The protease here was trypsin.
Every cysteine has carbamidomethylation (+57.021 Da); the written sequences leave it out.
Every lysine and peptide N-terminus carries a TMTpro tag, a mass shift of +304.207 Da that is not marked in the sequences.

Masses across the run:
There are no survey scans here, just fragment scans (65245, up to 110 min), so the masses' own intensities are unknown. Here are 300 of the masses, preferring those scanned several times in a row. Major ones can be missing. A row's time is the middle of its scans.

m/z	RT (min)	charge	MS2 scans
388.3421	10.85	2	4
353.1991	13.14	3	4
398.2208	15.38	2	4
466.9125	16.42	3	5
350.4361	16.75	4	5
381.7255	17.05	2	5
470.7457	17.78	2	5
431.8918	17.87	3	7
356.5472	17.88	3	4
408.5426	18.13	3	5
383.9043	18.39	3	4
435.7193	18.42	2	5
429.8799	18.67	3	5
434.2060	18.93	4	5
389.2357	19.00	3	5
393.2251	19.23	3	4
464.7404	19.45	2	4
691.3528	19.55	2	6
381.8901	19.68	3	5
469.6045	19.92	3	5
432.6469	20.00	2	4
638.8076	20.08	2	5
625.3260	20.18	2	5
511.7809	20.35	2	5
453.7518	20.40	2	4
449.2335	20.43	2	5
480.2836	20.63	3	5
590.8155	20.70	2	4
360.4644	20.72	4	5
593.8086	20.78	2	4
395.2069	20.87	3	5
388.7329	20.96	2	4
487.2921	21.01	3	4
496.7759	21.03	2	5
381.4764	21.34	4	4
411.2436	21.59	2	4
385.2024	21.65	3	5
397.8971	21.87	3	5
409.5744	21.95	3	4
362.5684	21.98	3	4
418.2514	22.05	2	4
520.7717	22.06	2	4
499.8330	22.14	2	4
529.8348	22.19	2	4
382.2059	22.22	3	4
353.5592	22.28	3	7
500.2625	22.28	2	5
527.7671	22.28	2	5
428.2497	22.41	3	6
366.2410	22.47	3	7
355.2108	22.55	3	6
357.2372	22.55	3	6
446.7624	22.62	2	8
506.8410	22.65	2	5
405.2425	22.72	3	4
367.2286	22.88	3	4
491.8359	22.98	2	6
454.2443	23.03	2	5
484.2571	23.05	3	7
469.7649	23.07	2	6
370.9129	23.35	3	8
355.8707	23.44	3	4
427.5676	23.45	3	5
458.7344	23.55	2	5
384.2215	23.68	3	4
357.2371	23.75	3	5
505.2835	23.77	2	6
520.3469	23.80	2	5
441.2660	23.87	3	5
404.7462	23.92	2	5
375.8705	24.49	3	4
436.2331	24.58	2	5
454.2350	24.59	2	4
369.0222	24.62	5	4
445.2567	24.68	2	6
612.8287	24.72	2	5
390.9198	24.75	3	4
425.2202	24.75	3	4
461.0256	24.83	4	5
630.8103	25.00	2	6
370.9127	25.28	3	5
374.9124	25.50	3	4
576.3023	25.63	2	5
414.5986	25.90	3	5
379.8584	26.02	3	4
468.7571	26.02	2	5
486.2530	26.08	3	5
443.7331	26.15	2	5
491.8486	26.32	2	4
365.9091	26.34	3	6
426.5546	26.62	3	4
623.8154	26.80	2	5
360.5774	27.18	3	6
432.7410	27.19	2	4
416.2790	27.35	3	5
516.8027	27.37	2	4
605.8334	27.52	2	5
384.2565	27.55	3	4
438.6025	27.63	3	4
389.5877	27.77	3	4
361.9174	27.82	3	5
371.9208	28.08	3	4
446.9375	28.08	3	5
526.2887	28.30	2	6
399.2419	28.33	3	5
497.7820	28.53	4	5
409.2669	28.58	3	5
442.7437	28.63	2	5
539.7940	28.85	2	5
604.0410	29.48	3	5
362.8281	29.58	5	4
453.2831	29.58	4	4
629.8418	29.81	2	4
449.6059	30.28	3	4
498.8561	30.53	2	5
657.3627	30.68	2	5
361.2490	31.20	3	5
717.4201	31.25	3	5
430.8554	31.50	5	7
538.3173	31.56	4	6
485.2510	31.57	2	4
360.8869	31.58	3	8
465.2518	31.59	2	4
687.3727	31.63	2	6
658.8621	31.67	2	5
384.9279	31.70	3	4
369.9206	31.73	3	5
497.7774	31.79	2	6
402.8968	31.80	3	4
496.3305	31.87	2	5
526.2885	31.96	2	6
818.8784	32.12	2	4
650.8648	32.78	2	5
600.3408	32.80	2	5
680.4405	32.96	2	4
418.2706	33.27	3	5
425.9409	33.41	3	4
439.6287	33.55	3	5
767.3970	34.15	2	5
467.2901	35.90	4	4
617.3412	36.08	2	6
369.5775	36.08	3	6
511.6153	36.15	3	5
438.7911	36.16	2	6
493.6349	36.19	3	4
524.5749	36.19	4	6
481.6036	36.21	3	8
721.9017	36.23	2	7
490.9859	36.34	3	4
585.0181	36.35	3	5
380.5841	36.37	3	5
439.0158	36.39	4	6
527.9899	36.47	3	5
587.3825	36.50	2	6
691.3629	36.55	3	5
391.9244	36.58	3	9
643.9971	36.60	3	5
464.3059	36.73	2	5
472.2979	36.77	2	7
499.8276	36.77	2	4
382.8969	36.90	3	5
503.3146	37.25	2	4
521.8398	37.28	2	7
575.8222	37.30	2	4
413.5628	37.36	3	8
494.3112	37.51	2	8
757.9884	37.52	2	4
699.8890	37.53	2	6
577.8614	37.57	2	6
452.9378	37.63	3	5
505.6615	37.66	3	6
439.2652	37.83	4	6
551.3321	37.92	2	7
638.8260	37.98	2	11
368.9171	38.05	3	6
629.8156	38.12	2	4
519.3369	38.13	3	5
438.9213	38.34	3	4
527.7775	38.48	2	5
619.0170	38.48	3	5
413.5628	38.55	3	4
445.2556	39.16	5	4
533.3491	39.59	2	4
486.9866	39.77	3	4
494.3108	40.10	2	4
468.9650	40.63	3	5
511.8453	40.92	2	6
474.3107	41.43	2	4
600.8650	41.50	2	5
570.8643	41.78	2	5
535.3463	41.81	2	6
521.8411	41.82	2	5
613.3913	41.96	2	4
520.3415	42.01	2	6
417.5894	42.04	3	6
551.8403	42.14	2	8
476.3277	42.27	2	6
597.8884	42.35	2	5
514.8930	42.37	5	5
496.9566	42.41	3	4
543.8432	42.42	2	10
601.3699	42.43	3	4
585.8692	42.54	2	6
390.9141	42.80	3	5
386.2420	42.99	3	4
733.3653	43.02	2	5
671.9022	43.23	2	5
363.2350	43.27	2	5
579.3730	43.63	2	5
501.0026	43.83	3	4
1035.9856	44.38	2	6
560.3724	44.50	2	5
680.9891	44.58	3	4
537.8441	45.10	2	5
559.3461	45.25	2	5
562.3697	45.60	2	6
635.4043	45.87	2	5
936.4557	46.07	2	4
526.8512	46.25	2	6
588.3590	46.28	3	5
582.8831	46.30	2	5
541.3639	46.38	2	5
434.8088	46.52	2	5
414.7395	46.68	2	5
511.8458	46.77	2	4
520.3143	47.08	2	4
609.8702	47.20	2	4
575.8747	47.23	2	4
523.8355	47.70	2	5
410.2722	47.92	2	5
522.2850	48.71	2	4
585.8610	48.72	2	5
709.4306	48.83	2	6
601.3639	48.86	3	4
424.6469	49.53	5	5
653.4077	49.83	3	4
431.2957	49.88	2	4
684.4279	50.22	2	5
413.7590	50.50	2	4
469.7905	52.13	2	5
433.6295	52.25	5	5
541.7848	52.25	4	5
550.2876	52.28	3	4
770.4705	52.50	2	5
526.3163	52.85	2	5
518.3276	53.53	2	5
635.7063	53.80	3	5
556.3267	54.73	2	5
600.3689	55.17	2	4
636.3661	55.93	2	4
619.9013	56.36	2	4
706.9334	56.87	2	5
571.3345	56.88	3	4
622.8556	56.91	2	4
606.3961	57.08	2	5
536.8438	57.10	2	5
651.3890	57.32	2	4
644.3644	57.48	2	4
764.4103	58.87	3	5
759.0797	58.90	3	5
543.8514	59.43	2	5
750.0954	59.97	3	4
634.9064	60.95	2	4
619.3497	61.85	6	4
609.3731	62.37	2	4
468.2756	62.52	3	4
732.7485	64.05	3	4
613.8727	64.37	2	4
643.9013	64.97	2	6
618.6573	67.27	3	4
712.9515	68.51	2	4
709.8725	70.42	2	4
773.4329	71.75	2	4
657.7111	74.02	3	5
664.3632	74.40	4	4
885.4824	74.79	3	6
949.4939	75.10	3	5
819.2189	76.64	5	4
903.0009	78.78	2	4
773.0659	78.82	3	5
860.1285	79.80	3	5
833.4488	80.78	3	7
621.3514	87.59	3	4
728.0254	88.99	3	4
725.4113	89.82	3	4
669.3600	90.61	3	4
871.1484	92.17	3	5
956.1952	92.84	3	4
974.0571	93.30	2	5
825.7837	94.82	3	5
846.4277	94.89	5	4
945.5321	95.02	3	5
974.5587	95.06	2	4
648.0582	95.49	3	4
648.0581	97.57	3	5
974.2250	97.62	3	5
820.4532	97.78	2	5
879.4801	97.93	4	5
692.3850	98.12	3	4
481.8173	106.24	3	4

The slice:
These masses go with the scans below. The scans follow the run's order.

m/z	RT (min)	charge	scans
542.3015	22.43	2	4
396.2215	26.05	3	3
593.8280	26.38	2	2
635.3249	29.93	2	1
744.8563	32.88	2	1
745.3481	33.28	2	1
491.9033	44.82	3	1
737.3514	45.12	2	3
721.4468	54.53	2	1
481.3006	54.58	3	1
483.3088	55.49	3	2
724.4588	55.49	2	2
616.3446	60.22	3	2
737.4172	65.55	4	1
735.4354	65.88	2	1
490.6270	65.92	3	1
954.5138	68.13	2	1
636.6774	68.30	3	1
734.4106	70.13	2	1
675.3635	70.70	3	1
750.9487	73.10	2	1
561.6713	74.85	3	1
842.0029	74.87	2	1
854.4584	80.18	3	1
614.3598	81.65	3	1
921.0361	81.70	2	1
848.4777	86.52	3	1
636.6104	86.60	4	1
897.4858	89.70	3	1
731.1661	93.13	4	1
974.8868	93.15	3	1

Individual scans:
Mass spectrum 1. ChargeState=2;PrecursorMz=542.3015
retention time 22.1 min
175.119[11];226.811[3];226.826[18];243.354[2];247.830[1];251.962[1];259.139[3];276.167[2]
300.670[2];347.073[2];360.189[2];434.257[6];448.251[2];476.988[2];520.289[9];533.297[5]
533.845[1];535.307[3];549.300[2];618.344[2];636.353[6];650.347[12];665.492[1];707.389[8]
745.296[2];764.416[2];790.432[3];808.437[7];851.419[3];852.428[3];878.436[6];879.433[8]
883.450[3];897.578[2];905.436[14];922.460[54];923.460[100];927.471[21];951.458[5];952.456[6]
Peptide call: ETTATTR, probability 99%
What each peak is: 175.119 (y1); 259.139 (y2-NH3); 276.167 (y2); 360.189 (y3-NH3); 434.257 (b1); 448.251 (y4); 533.297 (precursor-H2O++); 535.307 (b2); 549.300 (y5); 618.344 (b3-H2O); 636.353 (b3); 650.347 (y6); 707.389 (b4); 790.432 (b5-H2O); 808.437 (b5)

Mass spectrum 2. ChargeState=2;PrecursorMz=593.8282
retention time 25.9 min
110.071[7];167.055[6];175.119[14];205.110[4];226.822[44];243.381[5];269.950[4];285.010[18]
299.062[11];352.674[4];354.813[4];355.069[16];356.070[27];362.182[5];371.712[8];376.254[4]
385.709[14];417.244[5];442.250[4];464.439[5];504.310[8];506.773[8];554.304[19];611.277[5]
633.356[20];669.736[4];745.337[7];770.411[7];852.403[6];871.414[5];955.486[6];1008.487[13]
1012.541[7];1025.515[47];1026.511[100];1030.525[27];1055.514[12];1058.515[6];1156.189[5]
Peptide call: AQEHLER, probability 99%
What each peak is: 110.071 (immonium H); 175.119 (y1); 376.254 (b1); 385.709 (b4++); 417.244 (y3); 442.250 (b5++); 504.310 (b2); 506.773 (b6++); 554.304 (y4); 633.356 (b3); 770.411 (b4); 1012.541 (b6)

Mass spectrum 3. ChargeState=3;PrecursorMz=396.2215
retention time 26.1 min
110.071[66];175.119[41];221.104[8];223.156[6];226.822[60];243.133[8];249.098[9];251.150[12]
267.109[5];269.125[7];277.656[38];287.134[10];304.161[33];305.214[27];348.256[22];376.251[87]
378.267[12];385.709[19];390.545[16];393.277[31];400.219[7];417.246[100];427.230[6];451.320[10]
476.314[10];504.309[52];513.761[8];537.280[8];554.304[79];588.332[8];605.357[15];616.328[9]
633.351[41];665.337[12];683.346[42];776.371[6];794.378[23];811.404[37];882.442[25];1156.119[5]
Same neutral mass as scan 2, in a different charge state and at about the same time. The peaks in common include that scan's b1, b2, b3, b4++, y1, y3 and y4.
Peptide call: AQEHLER, probability 99%
What each peak is: 110.071 (immonium H); 175.119 (y1); 223.156 (int(HL-CO)); 243.133 (int(LE)); 249.098 (int(EH-H2O)); 251.150 (int(HL)); 267.109 (int(EH)); 277.656 (y4++); 287.134 (y2-NH3); 304.161 (y2); 305.214 (cleaved tag); 348.256 (a1); 376.251 (b1); 385.709 (b4++); 390.545 (precursor-NH3+++); 400.219 (y3-NH3); 417.246 (y3); 476.314 (a2); 504.309 (b2); 537.280 (y4-NH3); 554.304 (y4); 605.357 (a3); 616.328 (b3-NH3); 633.351 (b3); 665.337 (y5-H2O); 683.346 (y5); 794.378 (y6-NH3); 811.404 (y6)

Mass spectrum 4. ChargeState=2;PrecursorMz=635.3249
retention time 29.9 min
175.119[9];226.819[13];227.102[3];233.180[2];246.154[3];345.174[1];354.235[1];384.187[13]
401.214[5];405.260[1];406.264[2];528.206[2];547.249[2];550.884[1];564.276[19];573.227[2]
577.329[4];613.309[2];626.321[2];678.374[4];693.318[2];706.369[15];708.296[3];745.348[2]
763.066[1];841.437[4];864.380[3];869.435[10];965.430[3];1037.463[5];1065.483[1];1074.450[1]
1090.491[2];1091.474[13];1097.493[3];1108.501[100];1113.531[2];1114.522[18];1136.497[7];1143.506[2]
Peptide call: TGNEYPER, probability 99%
What each peak is: 175.119 (y1); 384.187 (y3-NH3); 401.214 (y3); 406.264 (b1); 547.249 (y4-NH3); 564.276 (y4); 577.329 (b3); 626.321 (precursor-H2O++); 678.374 (a4); 693.318 (y5); 706.369 (b4); 841.437 (a5); 864.380 (y7); 869.435 (b5)

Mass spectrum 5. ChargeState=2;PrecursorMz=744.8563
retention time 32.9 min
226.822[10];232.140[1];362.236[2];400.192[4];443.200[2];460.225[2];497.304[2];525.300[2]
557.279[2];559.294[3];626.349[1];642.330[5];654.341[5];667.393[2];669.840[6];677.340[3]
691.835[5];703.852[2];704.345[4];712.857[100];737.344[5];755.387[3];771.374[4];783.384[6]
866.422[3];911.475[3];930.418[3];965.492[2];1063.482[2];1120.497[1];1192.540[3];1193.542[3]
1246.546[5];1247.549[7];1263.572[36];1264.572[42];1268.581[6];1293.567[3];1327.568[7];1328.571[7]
Peptide call: GYEEM(+15.99)VNNGR, probability 90%
What each peak is: 232.140 (y2); 362.236 (b1); 443.200 (y4-NH3); 460.225 (y4); 497.304 (a2); 525.300 (b2); 559.294 (y5); 626.349 (a3); 642.330 (y6-CH4SO); 654.341 (b3); 712.857 (precursor-CH4SO++); 755.387 (a4); 771.374 (y7-CH4SO); 783.384 (b4); 866.422 (b5-CH4SO); 930.418 (b5); 965.492 (b6-CH4SO); 1063.482 (y9-CH4SO)

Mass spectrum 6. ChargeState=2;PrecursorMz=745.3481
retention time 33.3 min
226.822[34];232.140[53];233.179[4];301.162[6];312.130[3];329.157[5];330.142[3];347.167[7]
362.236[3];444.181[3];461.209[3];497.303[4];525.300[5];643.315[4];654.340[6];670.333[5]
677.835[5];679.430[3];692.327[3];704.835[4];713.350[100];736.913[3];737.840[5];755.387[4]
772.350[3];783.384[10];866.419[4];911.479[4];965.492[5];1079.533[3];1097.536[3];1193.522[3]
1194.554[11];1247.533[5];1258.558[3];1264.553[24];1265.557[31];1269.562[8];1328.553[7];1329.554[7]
Compared with scan 5, the neutral mass is about 0.98 Da heavier. Recurring here: that scan's b1, b2, b3, b4 and y2. Shifted by that mass: that scan's y4 to 461.209.
Peptide call: GYEEM(+15.99)VNN(+0.98)GR, probability 99%
What each peak is: 232.140 (y2); 329.157 (y3-H2O); 330.142 (y3-NH3); 347.167 (y3); 362.236 (b1); 444.181 (y4-NH3); 461.209 (y4); 497.303 (a2); 525.300 (b2); 643.315 (y6-CH4SO); 654.340 (b3); 713.350 (precursor-CH4SO++); 755.387 (a4); 783.384 (b4); 866.419 (b5-CH4SO); 965.492 (b6-CH4SO); 1079.533 (b7-CH4SO); 1194.554 (b8-CH4SO); 1258.558 (b8)

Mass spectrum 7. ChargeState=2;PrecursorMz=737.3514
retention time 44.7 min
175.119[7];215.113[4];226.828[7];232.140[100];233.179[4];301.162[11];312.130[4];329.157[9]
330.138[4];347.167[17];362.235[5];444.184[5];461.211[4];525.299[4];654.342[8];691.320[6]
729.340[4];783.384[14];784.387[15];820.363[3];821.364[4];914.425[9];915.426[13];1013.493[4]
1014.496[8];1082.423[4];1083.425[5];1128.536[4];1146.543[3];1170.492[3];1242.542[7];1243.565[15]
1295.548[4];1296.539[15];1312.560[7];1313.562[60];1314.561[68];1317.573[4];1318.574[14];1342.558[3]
Relative to scan 6, the neutral mass is about 15.99 Da lighter. Recurring here: that scan's b1, b2, b3, b4, y2, y3 and y4.
Peptide call: GYEEMVNN(+0.98)GR, probability 99%
What each peak is: 175.119 (y1); 215.113 (y2-NH3); 232.140 (y2); 329.157 (y3-H2O); 330.138 (y3-NH3); 347.167 (y3); 362.235 (b1); 444.184 (y4-NH3); 461.211 (y4); 525.299 (b2); 654.342 (b3); 691.320 (y6); 783.384 (b4); 820.363 (y7); 914.425 (b5); 1013.493 (b6)

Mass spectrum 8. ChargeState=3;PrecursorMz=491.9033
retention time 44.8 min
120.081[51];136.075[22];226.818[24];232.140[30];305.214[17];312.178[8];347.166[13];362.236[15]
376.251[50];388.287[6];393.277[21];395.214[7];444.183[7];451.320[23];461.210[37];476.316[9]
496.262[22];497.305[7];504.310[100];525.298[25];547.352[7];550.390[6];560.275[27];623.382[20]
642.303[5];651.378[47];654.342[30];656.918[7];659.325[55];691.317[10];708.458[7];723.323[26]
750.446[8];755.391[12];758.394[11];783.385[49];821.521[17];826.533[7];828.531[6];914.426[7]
Same neutral mass as scan 7, at another charge and at about the same time. The peaks in common include that scan's b2, b3, b4, b5, y2, y3, y4 and y6.
Peptide call: GYEEMVNN(+0.98)GR, probability 98%
What each peak is: 136.075 (immonium Y); 232.140 (y2); 305.214 (cleaved tag); 347.166 (y3); 362.236 (b1); 444.183 (y4-NH3); 461.210 (y4); 497.305 (a2); 525.298 (b2); 560.275 (y5); 654.342 (b3); 691.317 (y6); 755.391 (a4); 783.385 (b4); 914.426 (b5)

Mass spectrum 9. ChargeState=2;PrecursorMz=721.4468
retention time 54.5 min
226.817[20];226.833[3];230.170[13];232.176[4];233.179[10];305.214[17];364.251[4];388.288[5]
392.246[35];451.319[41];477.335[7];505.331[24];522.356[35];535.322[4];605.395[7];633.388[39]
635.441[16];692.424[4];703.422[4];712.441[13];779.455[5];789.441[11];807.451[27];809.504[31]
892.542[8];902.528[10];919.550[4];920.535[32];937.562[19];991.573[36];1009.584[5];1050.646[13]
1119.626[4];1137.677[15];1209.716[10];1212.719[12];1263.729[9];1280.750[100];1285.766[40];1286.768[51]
Peptide call: SLQSSLAK, probability 99%
What each peak is: 305.214 (cleaved tag); 364.251 (a1); 392.246 (b1); 451.319 (y1); 477.335 (a2); 505.331 (b2); 522.356 (y2); 605.395 (a3); 633.388 (b3); 635.441 (y3); 712.441 (precursor-H2O++); 779.455 (a5); 789.441 (b5-H2O); 807.451 (b5); 809.504 (y5); 892.542 (a6); 902.528 (b6-H2O); 919.550 (y6-H2O); 920.535 (b6); 937.562 (y6); 991.573 (b7); 1050.646 (y7)

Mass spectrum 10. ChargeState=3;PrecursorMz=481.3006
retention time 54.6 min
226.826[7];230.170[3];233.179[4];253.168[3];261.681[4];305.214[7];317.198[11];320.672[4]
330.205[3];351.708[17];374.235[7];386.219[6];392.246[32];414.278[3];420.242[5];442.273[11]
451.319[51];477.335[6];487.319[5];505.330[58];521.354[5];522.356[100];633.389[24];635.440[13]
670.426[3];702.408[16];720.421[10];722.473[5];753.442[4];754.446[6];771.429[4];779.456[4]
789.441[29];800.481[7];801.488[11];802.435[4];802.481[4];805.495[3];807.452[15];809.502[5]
The same neutral mass as scan 9, in a different charge state and at about the same time. Shared peaks include scan 9's b1, b2, b3, b5, y1, y2, y3 and y5.
Peptide call: SLQSSLAK, probability 99%
What each peak is: 253.168 (y2-NH3++); 261.681 (y2++); 305.214 (cleaved tag); 392.246 (b1); 451.319 (y1); 477.335 (a2); 487.319 (b2-H2O); 505.330 (b2); 522.356 (y2); 633.389 (b3); 635.440 (y3); 702.408 (b4-H2O); 720.421 (b4); 722.473 (y4); 779.456 (a5); 789.441 (b5-H2O); 807.452 (b5); 809.502 (y5)

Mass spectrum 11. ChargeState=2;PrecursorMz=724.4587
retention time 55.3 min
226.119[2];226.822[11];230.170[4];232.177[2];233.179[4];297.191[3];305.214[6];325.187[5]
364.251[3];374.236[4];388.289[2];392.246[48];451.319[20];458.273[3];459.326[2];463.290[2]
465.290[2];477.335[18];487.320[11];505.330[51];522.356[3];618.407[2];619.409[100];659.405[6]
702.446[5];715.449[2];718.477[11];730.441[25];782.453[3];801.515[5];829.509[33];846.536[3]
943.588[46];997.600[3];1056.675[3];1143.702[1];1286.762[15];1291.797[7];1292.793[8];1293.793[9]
Peptide call: SIPGAVPAK, probability 99%
What each peak is: 226.119 (int(PGA)); 305.214 (cleaved tag); 325.187 (int(PGAV)); 364.251 (a1); 392.246 (b1); 451.319 (y1); 477.335 (a2); 487.320 (b2-H2O); 505.330 (b2); 522.356 (y2); 619.409 (y3); 659.405 (b4); 702.446 (a5); 715.449 (precursor-H2O++); 718.477 (y4); 730.441 (b5); 801.515 (a6); 829.509 (b6); 846.536 (y6); 943.588 (y7); 997.600 (b8); 1056.675 (y8)

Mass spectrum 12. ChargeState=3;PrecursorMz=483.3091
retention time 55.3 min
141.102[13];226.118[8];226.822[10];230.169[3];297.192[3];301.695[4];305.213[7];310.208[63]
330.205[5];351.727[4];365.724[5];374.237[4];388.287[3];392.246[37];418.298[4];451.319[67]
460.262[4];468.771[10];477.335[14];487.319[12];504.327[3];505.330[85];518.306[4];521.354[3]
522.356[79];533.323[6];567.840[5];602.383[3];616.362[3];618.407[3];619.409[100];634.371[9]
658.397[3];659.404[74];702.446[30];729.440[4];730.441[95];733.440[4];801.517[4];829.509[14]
The same neutral mass as scan 11, at another charge and at about the same time. Shared peaks include that scan's b1, b2, b4, b5, b6, y1, y2 and y3.
Peptide call: SIPGAVPAK, probability 99%
What each peak is: 226.118 (int(PGA)); 301.695 (y3-NH3++); 305.213 (cleaved tag); 310.208 (y3++); 392.246 (b1); 451.319 (y1); 477.335 (a2); 487.319 (b2-H2O); 505.330 (b2); 522.356 (y2); 602.383 (b3); 619.409 (y3); 659.404 (b4); 702.446 (a5); 730.441 (b5); 801.517 (a6); 829.509 (b6)

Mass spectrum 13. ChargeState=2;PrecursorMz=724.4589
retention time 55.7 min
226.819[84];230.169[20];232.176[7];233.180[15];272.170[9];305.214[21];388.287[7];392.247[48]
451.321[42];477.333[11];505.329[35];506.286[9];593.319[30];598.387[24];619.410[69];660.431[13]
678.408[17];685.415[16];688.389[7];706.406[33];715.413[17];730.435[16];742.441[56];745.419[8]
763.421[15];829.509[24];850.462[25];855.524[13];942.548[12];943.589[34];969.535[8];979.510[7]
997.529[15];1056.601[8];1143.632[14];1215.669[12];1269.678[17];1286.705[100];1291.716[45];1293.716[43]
Same precursor as scan 11 and at about the same time. The peaks in common include that scan's b1, b2, b5, b6, y1, y3 and y7.
Peptide call: SIPGAVPAK, probability 99%
What each peak is: 305.214 (cleaved tag); 392.247 (b1); 451.321 (y1); 477.333 (a2); 505.329 (b2); 619.410 (y3); 730.435 (b5); 829.509 (b6); 943.589 (y7)
Looks chimeric with: SNSIGSFK/2 at m/z 724.42, with 506.286 (b2); 593.319 (b3); 598.387 (y2); 685.415 (y3); 706.406 (b4); 742.441 (y4); 763.421 (b5); 850.462 (b6); 855.524 (y5); 997.529 (b7); 1056.601 (y7)

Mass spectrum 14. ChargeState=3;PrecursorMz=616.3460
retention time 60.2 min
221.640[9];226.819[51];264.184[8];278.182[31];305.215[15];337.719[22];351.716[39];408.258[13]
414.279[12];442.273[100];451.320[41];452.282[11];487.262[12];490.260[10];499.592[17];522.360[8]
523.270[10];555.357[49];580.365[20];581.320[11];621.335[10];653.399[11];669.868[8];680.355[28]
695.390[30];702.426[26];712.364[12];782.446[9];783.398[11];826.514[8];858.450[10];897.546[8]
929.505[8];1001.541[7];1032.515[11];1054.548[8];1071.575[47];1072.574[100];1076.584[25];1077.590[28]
Peptide call: HIFISSYDEK, probability 99%
What each peak is: 221.640 (b1++); 278.182 (b2++); 305.215 (cleaved tag); 351.716 (b3++); 408.258 (b4++); 414.279 (a1); 442.273 (b1); 451.320 (y1); 555.357 (b2); 580.365 (y2); 695.390 (y3); 702.426 (b3); 858.450 (y4); 1032.515 (y6)

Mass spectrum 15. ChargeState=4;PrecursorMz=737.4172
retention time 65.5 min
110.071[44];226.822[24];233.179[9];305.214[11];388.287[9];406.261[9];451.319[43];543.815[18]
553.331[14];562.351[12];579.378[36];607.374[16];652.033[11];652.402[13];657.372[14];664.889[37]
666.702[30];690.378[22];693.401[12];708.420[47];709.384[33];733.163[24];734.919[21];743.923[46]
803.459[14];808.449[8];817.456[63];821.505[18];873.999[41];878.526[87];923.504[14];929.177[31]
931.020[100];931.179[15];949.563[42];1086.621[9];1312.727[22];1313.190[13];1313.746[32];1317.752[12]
Peptide call: TFVEKDGTFINHAGLEQK, probability 99%
What each peak is: 110.071 (immonium H); 305.214 (cleaved tag); 406.261 (b1); 451.319 (y1); 543.815 (y7++); 553.331 (b2); 562.351 (y2-NH3); 579.378 (y2); 607.374 (b5++); 652.402 (b3); 657.372 (y9++); 664.889 (b6++); 666.702 (b12+++); 690.378 (b13+++); 693.401 (b7++); 708.420 (y3); 709.384 (b14+++); 733.163 (precursor-NH3++++); 734.919 (b8-H2O++); 743.923 (b8++); 808.449 (b9-H2O++); 817.456 (b9++); 821.505 (y4); 873.999 (b10++); 878.526 (y5); 931.020 (b11++); 949.563 (y6); 1086.621 (y7); 1313.746 (y9)

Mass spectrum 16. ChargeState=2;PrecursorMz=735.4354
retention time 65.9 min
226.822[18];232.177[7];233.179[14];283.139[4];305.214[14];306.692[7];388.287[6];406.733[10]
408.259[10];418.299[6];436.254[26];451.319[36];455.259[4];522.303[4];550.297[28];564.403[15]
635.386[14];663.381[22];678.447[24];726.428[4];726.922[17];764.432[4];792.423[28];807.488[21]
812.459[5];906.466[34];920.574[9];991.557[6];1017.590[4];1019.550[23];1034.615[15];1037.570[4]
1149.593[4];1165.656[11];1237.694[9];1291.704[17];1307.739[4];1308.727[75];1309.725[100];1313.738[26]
Peptide call: MNIENLK, probability 95%
What each peak is: 305.214 (cleaved tag); 408.259 (a1); 436.254 (b1); 451.319 (y1); 522.303 (a2); 550.297 (b2); 564.403 (y2); 635.386 (a3); 663.381 (b3); 678.447 (y3); 726.428 (precursor-H2O++); 726.922 (precursor-NH3++); 764.432 (a4); 792.423 (b4); 807.488 (y4); 906.466 (b5); 920.574 (y5); 991.557 (a6); 1017.590 (y6-NH3); 1019.550 (b6); 1034.615 (y6)

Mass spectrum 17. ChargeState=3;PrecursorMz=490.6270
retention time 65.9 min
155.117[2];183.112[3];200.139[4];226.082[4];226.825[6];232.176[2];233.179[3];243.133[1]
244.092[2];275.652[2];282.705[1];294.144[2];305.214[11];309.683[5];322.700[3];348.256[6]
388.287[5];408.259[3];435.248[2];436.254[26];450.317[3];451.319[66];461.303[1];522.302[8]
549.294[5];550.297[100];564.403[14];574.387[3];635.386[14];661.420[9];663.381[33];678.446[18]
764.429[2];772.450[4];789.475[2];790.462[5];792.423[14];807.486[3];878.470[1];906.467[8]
The same neutral mass as scan 16, at another charge and at about the same time. Recurring here: scan 16's b2, b3, b4, b5, y1, y2, y3 and y4.
Peptide call: MNIENLK, probability 95%
What each peak is: 226.082 (int(EN-H2O)); 243.133 (int(IE)); 244.092 (int(EN)); 282.705 (y2++); 305.214 (cleaved tag); 408.259 (a1); 436.254 (b1); 451.319 (y1); 522.302 (a2); 550.297 (b2); 564.403 (y2); 635.386 (a3); 661.420 (y3-NH3); 663.381 (b3); 678.446 (y3); 764.429 (a4); 789.475 (y4-H2O); 790.462 (y4-NH3); 792.423 (b4); 807.486 (y4); 878.470 (a5); 906.467 (b5)

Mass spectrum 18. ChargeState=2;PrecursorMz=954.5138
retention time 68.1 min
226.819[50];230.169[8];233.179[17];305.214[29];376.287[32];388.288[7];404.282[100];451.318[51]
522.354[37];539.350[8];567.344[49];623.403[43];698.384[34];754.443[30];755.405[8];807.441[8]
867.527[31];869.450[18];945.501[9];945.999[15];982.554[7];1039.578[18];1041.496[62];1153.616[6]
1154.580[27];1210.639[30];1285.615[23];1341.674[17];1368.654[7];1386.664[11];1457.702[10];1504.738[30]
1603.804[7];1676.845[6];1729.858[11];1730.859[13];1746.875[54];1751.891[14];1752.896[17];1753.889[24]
Peptide call: VYMGNGDIMTAK, probability 99%
What each peak is: 305.214 (cleaved tag); 376.287 (a1); 404.282 (b1); 451.318 (y1); 522.354 (y2); 539.350 (a2); 567.344 (b2); 623.403 (y3); 698.384 (b3); 754.443 (y4); 755.405 (b4); 867.527 (y5); 869.450 (b5); 945.501 (precursor-H2O++); 945.999 (precursor-NH3++); 982.554 (y6); 1039.578 (y7); 1041.496 (b7); 1153.616 (y8); 1154.580 (b8); 1210.639 (y9); 1285.615 (b9); 1341.674 (y10); 1368.654 (b10-H2O); 1386.664 (b10); 1457.702 (b11); 1504.738 (y11)

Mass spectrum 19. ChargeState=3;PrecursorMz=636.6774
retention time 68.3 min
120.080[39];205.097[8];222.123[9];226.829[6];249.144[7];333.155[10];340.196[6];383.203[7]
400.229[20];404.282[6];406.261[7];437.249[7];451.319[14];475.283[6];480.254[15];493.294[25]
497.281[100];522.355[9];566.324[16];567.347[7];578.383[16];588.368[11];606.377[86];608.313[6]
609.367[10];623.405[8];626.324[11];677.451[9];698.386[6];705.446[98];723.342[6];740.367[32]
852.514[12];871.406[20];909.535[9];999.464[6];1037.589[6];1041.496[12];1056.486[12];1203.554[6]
Same neutral mass as scan 18, at another charge and at about the same time. Shared peaks include scan 18's b1, b2, b3, b7, y1, y2 and y3.
Peptide call: VYMGNGDIMTAK, probability 99%
What each peak is: 404.282 (b1); 451.319 (y1); 522.355 (y2); 567.347 (b2); 606.377 (y3-NH3); 623.405 (y3); 698.386 (b3); 1041.496 (b7)
Looks chimeric with: TSLVFGQMNEPPGAR/3 at m/z 636.67, with 400.229 (y4); 493.294 (b2); 497.281 (y5); 626.324 (y6); 705.446 (b4); 740.367 (y7); 852.514 (b5); 871.406 (y8); 909.535 (b6); 999.464 (y9); 1037.589 (b7); 1056.486 (y10); 1203.554 (y11)

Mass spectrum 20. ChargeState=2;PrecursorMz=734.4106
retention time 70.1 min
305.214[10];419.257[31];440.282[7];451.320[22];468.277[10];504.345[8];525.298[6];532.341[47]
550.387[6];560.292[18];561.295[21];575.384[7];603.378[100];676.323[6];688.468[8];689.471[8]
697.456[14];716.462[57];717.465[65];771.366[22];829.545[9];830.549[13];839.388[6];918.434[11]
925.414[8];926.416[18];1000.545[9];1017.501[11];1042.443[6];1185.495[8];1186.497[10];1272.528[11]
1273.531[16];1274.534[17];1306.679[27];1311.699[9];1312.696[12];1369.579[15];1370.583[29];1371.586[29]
Peptide call: YGMDFVK, probability 99%
What each peak is: 305.214 (cleaved tag); 440.282 (a1); 451.320 (y1); 468.277 (b1); 525.298 (b2); 550.387 (y2); 697.456 (y3); 771.366 (b4); 918.434 (b5); 1000.545 (y6); 1017.501 (b6)
Looks chimeric with: NLALLPSGSDSYDTFHR/3 at m/z 733.04, with 532.341 (b2); 560.292 (y4); 603.378 (b3); 716.462 (b4); 829.545 (b5); 925.414 (y7)

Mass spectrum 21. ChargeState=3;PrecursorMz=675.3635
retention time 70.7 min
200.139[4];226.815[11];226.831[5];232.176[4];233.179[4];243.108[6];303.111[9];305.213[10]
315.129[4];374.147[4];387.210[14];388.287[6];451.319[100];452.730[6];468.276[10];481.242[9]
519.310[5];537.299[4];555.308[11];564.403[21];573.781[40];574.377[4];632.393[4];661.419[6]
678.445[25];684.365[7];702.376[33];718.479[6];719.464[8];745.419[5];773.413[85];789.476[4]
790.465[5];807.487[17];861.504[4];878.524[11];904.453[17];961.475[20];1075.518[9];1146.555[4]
Peptide call: YSFAMGNAAENIK, probability 99%
What each peak is: 243.108 (int(GNA)); 303.111 (int(MGN)); 305.213 (cleaved tag); 315.129 (int(AEN)); 374.147 (int(AMGN)); 451.319 (y1); 468.276 (b1); 537.299 (b2-H2O); 555.308 (b2); 564.403 (y2); 661.419 (y3-NH3); 678.445 (y3); 684.365 (b3-H2O); 702.376 (b3); 745.419 (a4); 773.413 (b4); 789.476 (y4-H2O); 790.465 (y4-NH3); 807.487 (y4); 861.504 (y5-NH3); 878.524 (y5); 904.453 (b5); 961.475 (b6); 1075.518 (b7); 1146.555 (b8)

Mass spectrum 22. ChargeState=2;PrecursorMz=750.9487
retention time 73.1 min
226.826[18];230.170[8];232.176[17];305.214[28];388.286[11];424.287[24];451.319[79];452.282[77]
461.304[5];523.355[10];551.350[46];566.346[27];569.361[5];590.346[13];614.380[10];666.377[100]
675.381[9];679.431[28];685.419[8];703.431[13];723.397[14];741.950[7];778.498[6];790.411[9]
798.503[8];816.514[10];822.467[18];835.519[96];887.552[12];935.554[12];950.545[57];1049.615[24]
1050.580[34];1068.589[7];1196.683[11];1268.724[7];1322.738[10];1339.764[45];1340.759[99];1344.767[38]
Peptide call: FVN(+0.98)GVLDK, probability 99%
What each peak is: 305.214 (cleaved tag); 424.287 (a1); 451.319 (y1); 452.282 (b1); 523.355 (a2); 551.350 (b2); 566.346 (y2); 666.377 (b3); 679.431 (y3); 723.397 (b4); 741.950 (precursor-H2O++); 778.498 (y4); 822.467 (b5); 835.519 (y5); 935.554 (b6); 950.545 (y6); 1049.615 (y7); 1050.580 (b7)

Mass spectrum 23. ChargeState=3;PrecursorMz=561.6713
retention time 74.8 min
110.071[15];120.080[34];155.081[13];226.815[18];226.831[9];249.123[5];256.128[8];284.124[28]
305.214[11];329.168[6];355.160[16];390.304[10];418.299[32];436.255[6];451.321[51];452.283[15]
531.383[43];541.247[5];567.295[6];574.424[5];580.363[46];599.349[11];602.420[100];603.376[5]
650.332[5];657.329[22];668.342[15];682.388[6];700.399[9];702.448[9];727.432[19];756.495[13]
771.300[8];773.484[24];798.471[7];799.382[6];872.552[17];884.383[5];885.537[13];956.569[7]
Peptide call: ILAPGEAFEK, probability 99%
What each peak is: 120.080 (immonium F); 155.081 (int(PG)); 284.124 (int(PGE)); 305.214 (cleaved tag); 355.160 (int(APGE)); 390.304 (a1); 418.299 (b1); 451.321 (y1); 531.383 (b2); 574.424 (a3); 580.363 (y2); 602.420 (b3); 727.432 (y3); 756.495 (b5); 798.471 (y4); 885.537 (b6); 956.569 (b7)

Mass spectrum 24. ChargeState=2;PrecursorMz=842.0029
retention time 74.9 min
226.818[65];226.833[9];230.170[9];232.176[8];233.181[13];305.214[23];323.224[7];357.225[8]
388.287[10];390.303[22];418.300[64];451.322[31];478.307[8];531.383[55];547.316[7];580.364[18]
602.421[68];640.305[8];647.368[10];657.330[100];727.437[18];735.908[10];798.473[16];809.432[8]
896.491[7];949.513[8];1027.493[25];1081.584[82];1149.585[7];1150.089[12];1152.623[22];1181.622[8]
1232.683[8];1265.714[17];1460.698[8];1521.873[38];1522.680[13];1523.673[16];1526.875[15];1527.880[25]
The same neutral mass as scan 23, at another charge and at about the same time. Recurring here: scan 23's b1, b2, b3, y1, y2, y3 and y4.
Peptide call: ILAPGEAFEK, probability 99%
What each peak is: 305.214 (cleaved tag); 390.303 (a1); 418.300 (b1); 451.322 (y1); 531.383 (b2); 580.364 (y2); 602.421 (b3); 727.437 (y3); 798.473 (y4); 1081.584 (y7); 1152.623 (y8); 1232.683 (b9); 1265.714 (y9)

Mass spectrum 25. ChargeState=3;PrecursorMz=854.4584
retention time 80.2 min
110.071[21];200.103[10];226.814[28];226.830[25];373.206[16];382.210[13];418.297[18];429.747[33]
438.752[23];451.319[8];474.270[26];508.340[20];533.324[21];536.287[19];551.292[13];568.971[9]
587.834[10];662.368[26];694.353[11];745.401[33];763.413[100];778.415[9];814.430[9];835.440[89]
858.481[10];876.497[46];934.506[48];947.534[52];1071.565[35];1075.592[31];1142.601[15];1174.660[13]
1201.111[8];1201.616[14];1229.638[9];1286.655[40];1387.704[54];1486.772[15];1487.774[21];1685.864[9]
Peptide call: IDETIAQVTGSAHVGNLYVNR, probability 99%
What each peak is: 110.071 (immonium H); 200.103 (int(AQ)); 418.297 (b1); 533.324 (b2); 536.287 (y9++); 551.292 (y4); 662.368 (b3); 694.353 (y13++); 745.401 (b4-H2O); 763.413 (b4); 778.415 (y6); 814.430 (b13++); 835.440 (y7); 858.481 (b5-H2O); 876.497 (b5); 934.506 (y8); 947.534 (b6); 1071.565 (y9); 1075.592 (b7); 1142.601 (y10); 1174.660 (b8); 1229.638 (y11); 1286.655 (y12); 1387.704 (y13); 1486.772 (y14); 1487.774 (y14 M+1); 1685.864 (y16)

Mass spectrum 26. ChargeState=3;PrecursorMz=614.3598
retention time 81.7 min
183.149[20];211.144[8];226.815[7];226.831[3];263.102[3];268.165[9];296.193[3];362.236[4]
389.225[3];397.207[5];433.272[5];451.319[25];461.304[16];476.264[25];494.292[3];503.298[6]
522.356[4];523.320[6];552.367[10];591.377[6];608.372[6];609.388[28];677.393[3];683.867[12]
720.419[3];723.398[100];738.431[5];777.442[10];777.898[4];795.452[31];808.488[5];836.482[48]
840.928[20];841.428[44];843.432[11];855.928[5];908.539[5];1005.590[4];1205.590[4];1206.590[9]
Peptide call: GVFDIPIGEGTK, probability 99%
What each peak is: 183.149 (int(IP-CO)); 211.144 (int(IP)); 263.102 (int(FD)); 268.165 (int(PIG)); 296.193 (y3-H2O++); 362.236 (b1); 389.225 (y5-H2O++); 397.207 (int(PIGE)); 451.319 (y1); 461.304 (b2); 494.292 (y7-H2O++); 503.298 (y7++); 552.367 (y2); 591.377 (y3-H2O); 608.372 (b3); 609.388 (y3); 720.419 (y4-H2O); 723.398 (b4); 738.431 (y4); 777.442 (y5-H2O); 795.452 (y5); 808.488 (a5); 836.482 (b5); 908.539 (y6); 1005.590 (y7)

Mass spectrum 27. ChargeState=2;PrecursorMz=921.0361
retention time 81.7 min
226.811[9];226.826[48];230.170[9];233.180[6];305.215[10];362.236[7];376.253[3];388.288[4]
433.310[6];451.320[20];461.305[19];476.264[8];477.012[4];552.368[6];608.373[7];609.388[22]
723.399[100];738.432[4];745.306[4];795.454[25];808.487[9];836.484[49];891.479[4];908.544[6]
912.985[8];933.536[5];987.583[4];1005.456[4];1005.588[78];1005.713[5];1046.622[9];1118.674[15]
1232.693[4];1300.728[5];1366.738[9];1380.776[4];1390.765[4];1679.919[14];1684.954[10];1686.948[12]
Same neutral mass as scan 26, in a different charge state and at about the same time. Shared peaks include that scan's b5, y1, y2, y3, y4, y5, y6 and y7.
Peptide call: GVFDIPIGEGTK, probability 99%
What each peak is: 305.215 (cleaved tag); 362.236 (b1); 433.310 (a2); 451.320 (y1); 461.305 (b2); 552.368 (y2); 608.373 (b3); 609.388 (y3); 723.399 (b4); 738.432 (y4); 795.454 (y5); 808.487 (a5); 836.484 (b5); 908.544 (y6); 933.536 (b6); 987.583 (y7-H2O); 1005.588 (y7); 1046.622 (b7); 1118.674 (y8); 1232.693 (b9); 1380.776 (y10); 1390.765 (b11)

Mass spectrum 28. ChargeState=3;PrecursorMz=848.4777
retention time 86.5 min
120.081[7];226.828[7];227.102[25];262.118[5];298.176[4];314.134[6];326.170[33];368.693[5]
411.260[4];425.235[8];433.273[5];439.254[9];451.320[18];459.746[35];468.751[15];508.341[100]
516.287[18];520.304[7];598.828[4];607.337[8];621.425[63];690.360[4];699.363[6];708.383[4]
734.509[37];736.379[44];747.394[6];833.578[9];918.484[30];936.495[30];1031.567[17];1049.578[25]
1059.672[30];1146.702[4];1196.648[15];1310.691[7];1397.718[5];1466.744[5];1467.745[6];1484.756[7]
Peptide call: GASSEISLFNSSPEVILGK, probability 99%
What each peak is: 120.081 (immonium F); 227.102 (int(PE)); 262.118 (int(FN)); 314.134 (int(SPE)); 326.170 (int(PEV)); 433.273 (b2); 439.254 (int(PEVI)); 451.320 (y1); 508.341 (y2); 520.304 (b3); 607.337 (b4); 621.425 (y3); 708.383 (a5); 734.509 (y4); 736.379 (b5); 833.578 (y5); 918.484 (b7-H2O); 936.495 (b7); 1031.567 (b8-H2O); 1049.578 (b8); 1059.672 (y7); 1146.702 (y8); 1196.648 (b9); 1310.691 (b10); 1397.718 (b11); 1466.744 (b12-H2O); 1467.745 (b12-H2O M+1); 1484.756 (b12)

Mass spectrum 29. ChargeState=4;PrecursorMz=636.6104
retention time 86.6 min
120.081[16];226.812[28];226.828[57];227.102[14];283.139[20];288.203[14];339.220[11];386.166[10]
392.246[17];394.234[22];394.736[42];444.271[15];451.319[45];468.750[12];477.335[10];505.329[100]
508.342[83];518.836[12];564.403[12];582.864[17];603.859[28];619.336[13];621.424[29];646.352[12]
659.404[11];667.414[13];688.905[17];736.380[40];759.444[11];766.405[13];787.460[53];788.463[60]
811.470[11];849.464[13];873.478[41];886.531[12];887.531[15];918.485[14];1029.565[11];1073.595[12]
Same neutral mass as scan 28, in a different charge state and at about the same time. Recurring here: that scan's b5, y1, y2 and y3.
Peptide call: GASSEISLFNSSPEVILGK, probability 90%
What each peak is: 120.081 (immonium F); 386.166 (int(NSSP)); 451.319 (y1); 508.342 (y2); 621.424 (y3); 736.380 (b5); 849.464 (b6); 918.485 (b7-H2O)

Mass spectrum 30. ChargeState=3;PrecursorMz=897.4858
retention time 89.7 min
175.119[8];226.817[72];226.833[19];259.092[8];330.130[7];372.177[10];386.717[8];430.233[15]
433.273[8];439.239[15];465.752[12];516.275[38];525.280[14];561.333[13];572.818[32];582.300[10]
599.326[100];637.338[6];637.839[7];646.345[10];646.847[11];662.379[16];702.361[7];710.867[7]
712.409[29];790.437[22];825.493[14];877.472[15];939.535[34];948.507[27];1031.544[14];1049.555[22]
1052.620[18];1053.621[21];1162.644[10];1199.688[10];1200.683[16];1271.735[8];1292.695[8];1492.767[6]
Peptide call: QQTQSATLEEAFINLLPQAQR, probability 99%
What each peak is: 175.119 (y1); 259.092 (int(EE)); 330.130 (int(EEA)); 372.177 (int(LEE)); 433.273 (b1); 561.333 (b2); 582.300 (y5-NH3); 599.326 (y5); 662.379 (b3); 712.409 (y6); 790.437 (b4); 825.493 (y7); 877.472 (b5); 939.535 (y8); 948.507 (b6); 1031.544 (b7-H2O); 1049.555 (b7); 1052.620 (y9); 1053.621 (y9 M+1); 1162.644 (b8); 1199.688 (y10)

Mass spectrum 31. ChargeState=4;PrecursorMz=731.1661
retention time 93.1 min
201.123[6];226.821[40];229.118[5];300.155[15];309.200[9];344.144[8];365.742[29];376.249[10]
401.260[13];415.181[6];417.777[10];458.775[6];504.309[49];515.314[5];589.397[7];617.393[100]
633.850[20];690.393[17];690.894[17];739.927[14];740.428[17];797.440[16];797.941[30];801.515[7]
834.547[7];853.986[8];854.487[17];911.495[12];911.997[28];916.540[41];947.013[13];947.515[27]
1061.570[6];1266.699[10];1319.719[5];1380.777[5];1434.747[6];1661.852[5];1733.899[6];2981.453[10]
Peptide call: AQLLADLADLDVLSTEDLKNR, probability 99%
What each peak is: 201.123 (int(LS)); 229.118 (int(DL)); 300.155 (int(LAD)); 344.144 (int(DLD)); 376.249 (b1); 415.181 (int(DLAD)); 417.777 (y4++); 504.309 (b2); 589.397 (a3); 617.393 (b3); 633.850 (y8++); 690.393 (y9++); 690.894 (y9++ M+1); 739.927 (y10++); 740.428 (y10++ M+1); 797.440 (y11++); 801.515 (b5); 834.547 (y4); 853.986 (y12++); 854.487 (y12++ M+1); 911.495 (y13++); 916.540 (b6); 947.013 (y14++); 947.515 (y14++ M+1); 1266.699 (y8)

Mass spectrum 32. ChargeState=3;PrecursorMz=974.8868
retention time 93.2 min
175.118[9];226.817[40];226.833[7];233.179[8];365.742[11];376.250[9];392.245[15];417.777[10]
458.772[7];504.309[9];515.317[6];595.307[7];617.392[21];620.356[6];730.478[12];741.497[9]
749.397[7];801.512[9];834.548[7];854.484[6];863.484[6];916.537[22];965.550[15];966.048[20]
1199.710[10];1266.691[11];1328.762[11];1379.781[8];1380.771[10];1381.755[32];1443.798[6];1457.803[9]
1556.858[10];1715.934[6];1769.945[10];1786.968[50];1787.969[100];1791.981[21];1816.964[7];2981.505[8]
Peptide call: AQLLADLADLDVLSTEDLKNR with an M+1 precursor, probability 99%
What each peak is: 175.118 (y1); 376.250 (b1); 417.777 (y4++); 504.309 (b2); 617.392 (b3); 730.478 (b4); 801.512 (b5); 834.548 (y4); 916.537 (b6); 1266.691 (y8); 1328.762 (b10); 1379.781 (y9); 1443.798 (b11)

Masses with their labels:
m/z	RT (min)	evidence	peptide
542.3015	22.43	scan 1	ETTATTR
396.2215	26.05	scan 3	AQEHLER
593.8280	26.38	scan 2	AQEHLER
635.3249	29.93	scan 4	TGNEYPER
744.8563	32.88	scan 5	GYEEM(+15.99)VNNGR
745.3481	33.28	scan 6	GYEEM(+15.99)VNN(+0.98)GR
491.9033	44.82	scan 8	GYEEMVNN(+0.98)GR
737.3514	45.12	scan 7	GYEEMVNN(+0.98)GR
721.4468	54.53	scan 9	SLQSSLAK
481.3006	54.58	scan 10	SLQSSLAK
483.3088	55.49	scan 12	SIPGAVPAK
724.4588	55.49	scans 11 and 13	SIPGAVPAK
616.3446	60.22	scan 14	HIFISSYDEK
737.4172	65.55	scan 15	TFVEKDGTFINHAGLEQK
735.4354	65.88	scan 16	MNIENLK
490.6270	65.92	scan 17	MNIENLK
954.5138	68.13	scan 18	VYMGNGDIMTAK
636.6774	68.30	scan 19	VYMGNGDIMTAK
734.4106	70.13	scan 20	YGMDFVK
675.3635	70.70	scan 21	YSFAMGNAAENIK
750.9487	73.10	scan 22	FVN(+0.98)GVLDK
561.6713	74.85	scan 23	ILAPGEAFEK
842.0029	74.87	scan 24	ILAPGEAFEK
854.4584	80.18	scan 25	IDETIAQVTGSAHVGNLYVNR
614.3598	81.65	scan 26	GVFDIPIGEGTK
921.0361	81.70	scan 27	GVFDIPIGEGTK
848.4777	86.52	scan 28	GASSEISLFNSSPEVILGK
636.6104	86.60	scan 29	GASSEISLFNSSPEVILGK
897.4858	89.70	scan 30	QQTQSATLEEAFINLLPQAQR
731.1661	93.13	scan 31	AQLLADLADLDVLSTEDLKNR
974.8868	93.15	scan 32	AQLLADLADLDVLSTEDLKNR with an M+1 precursor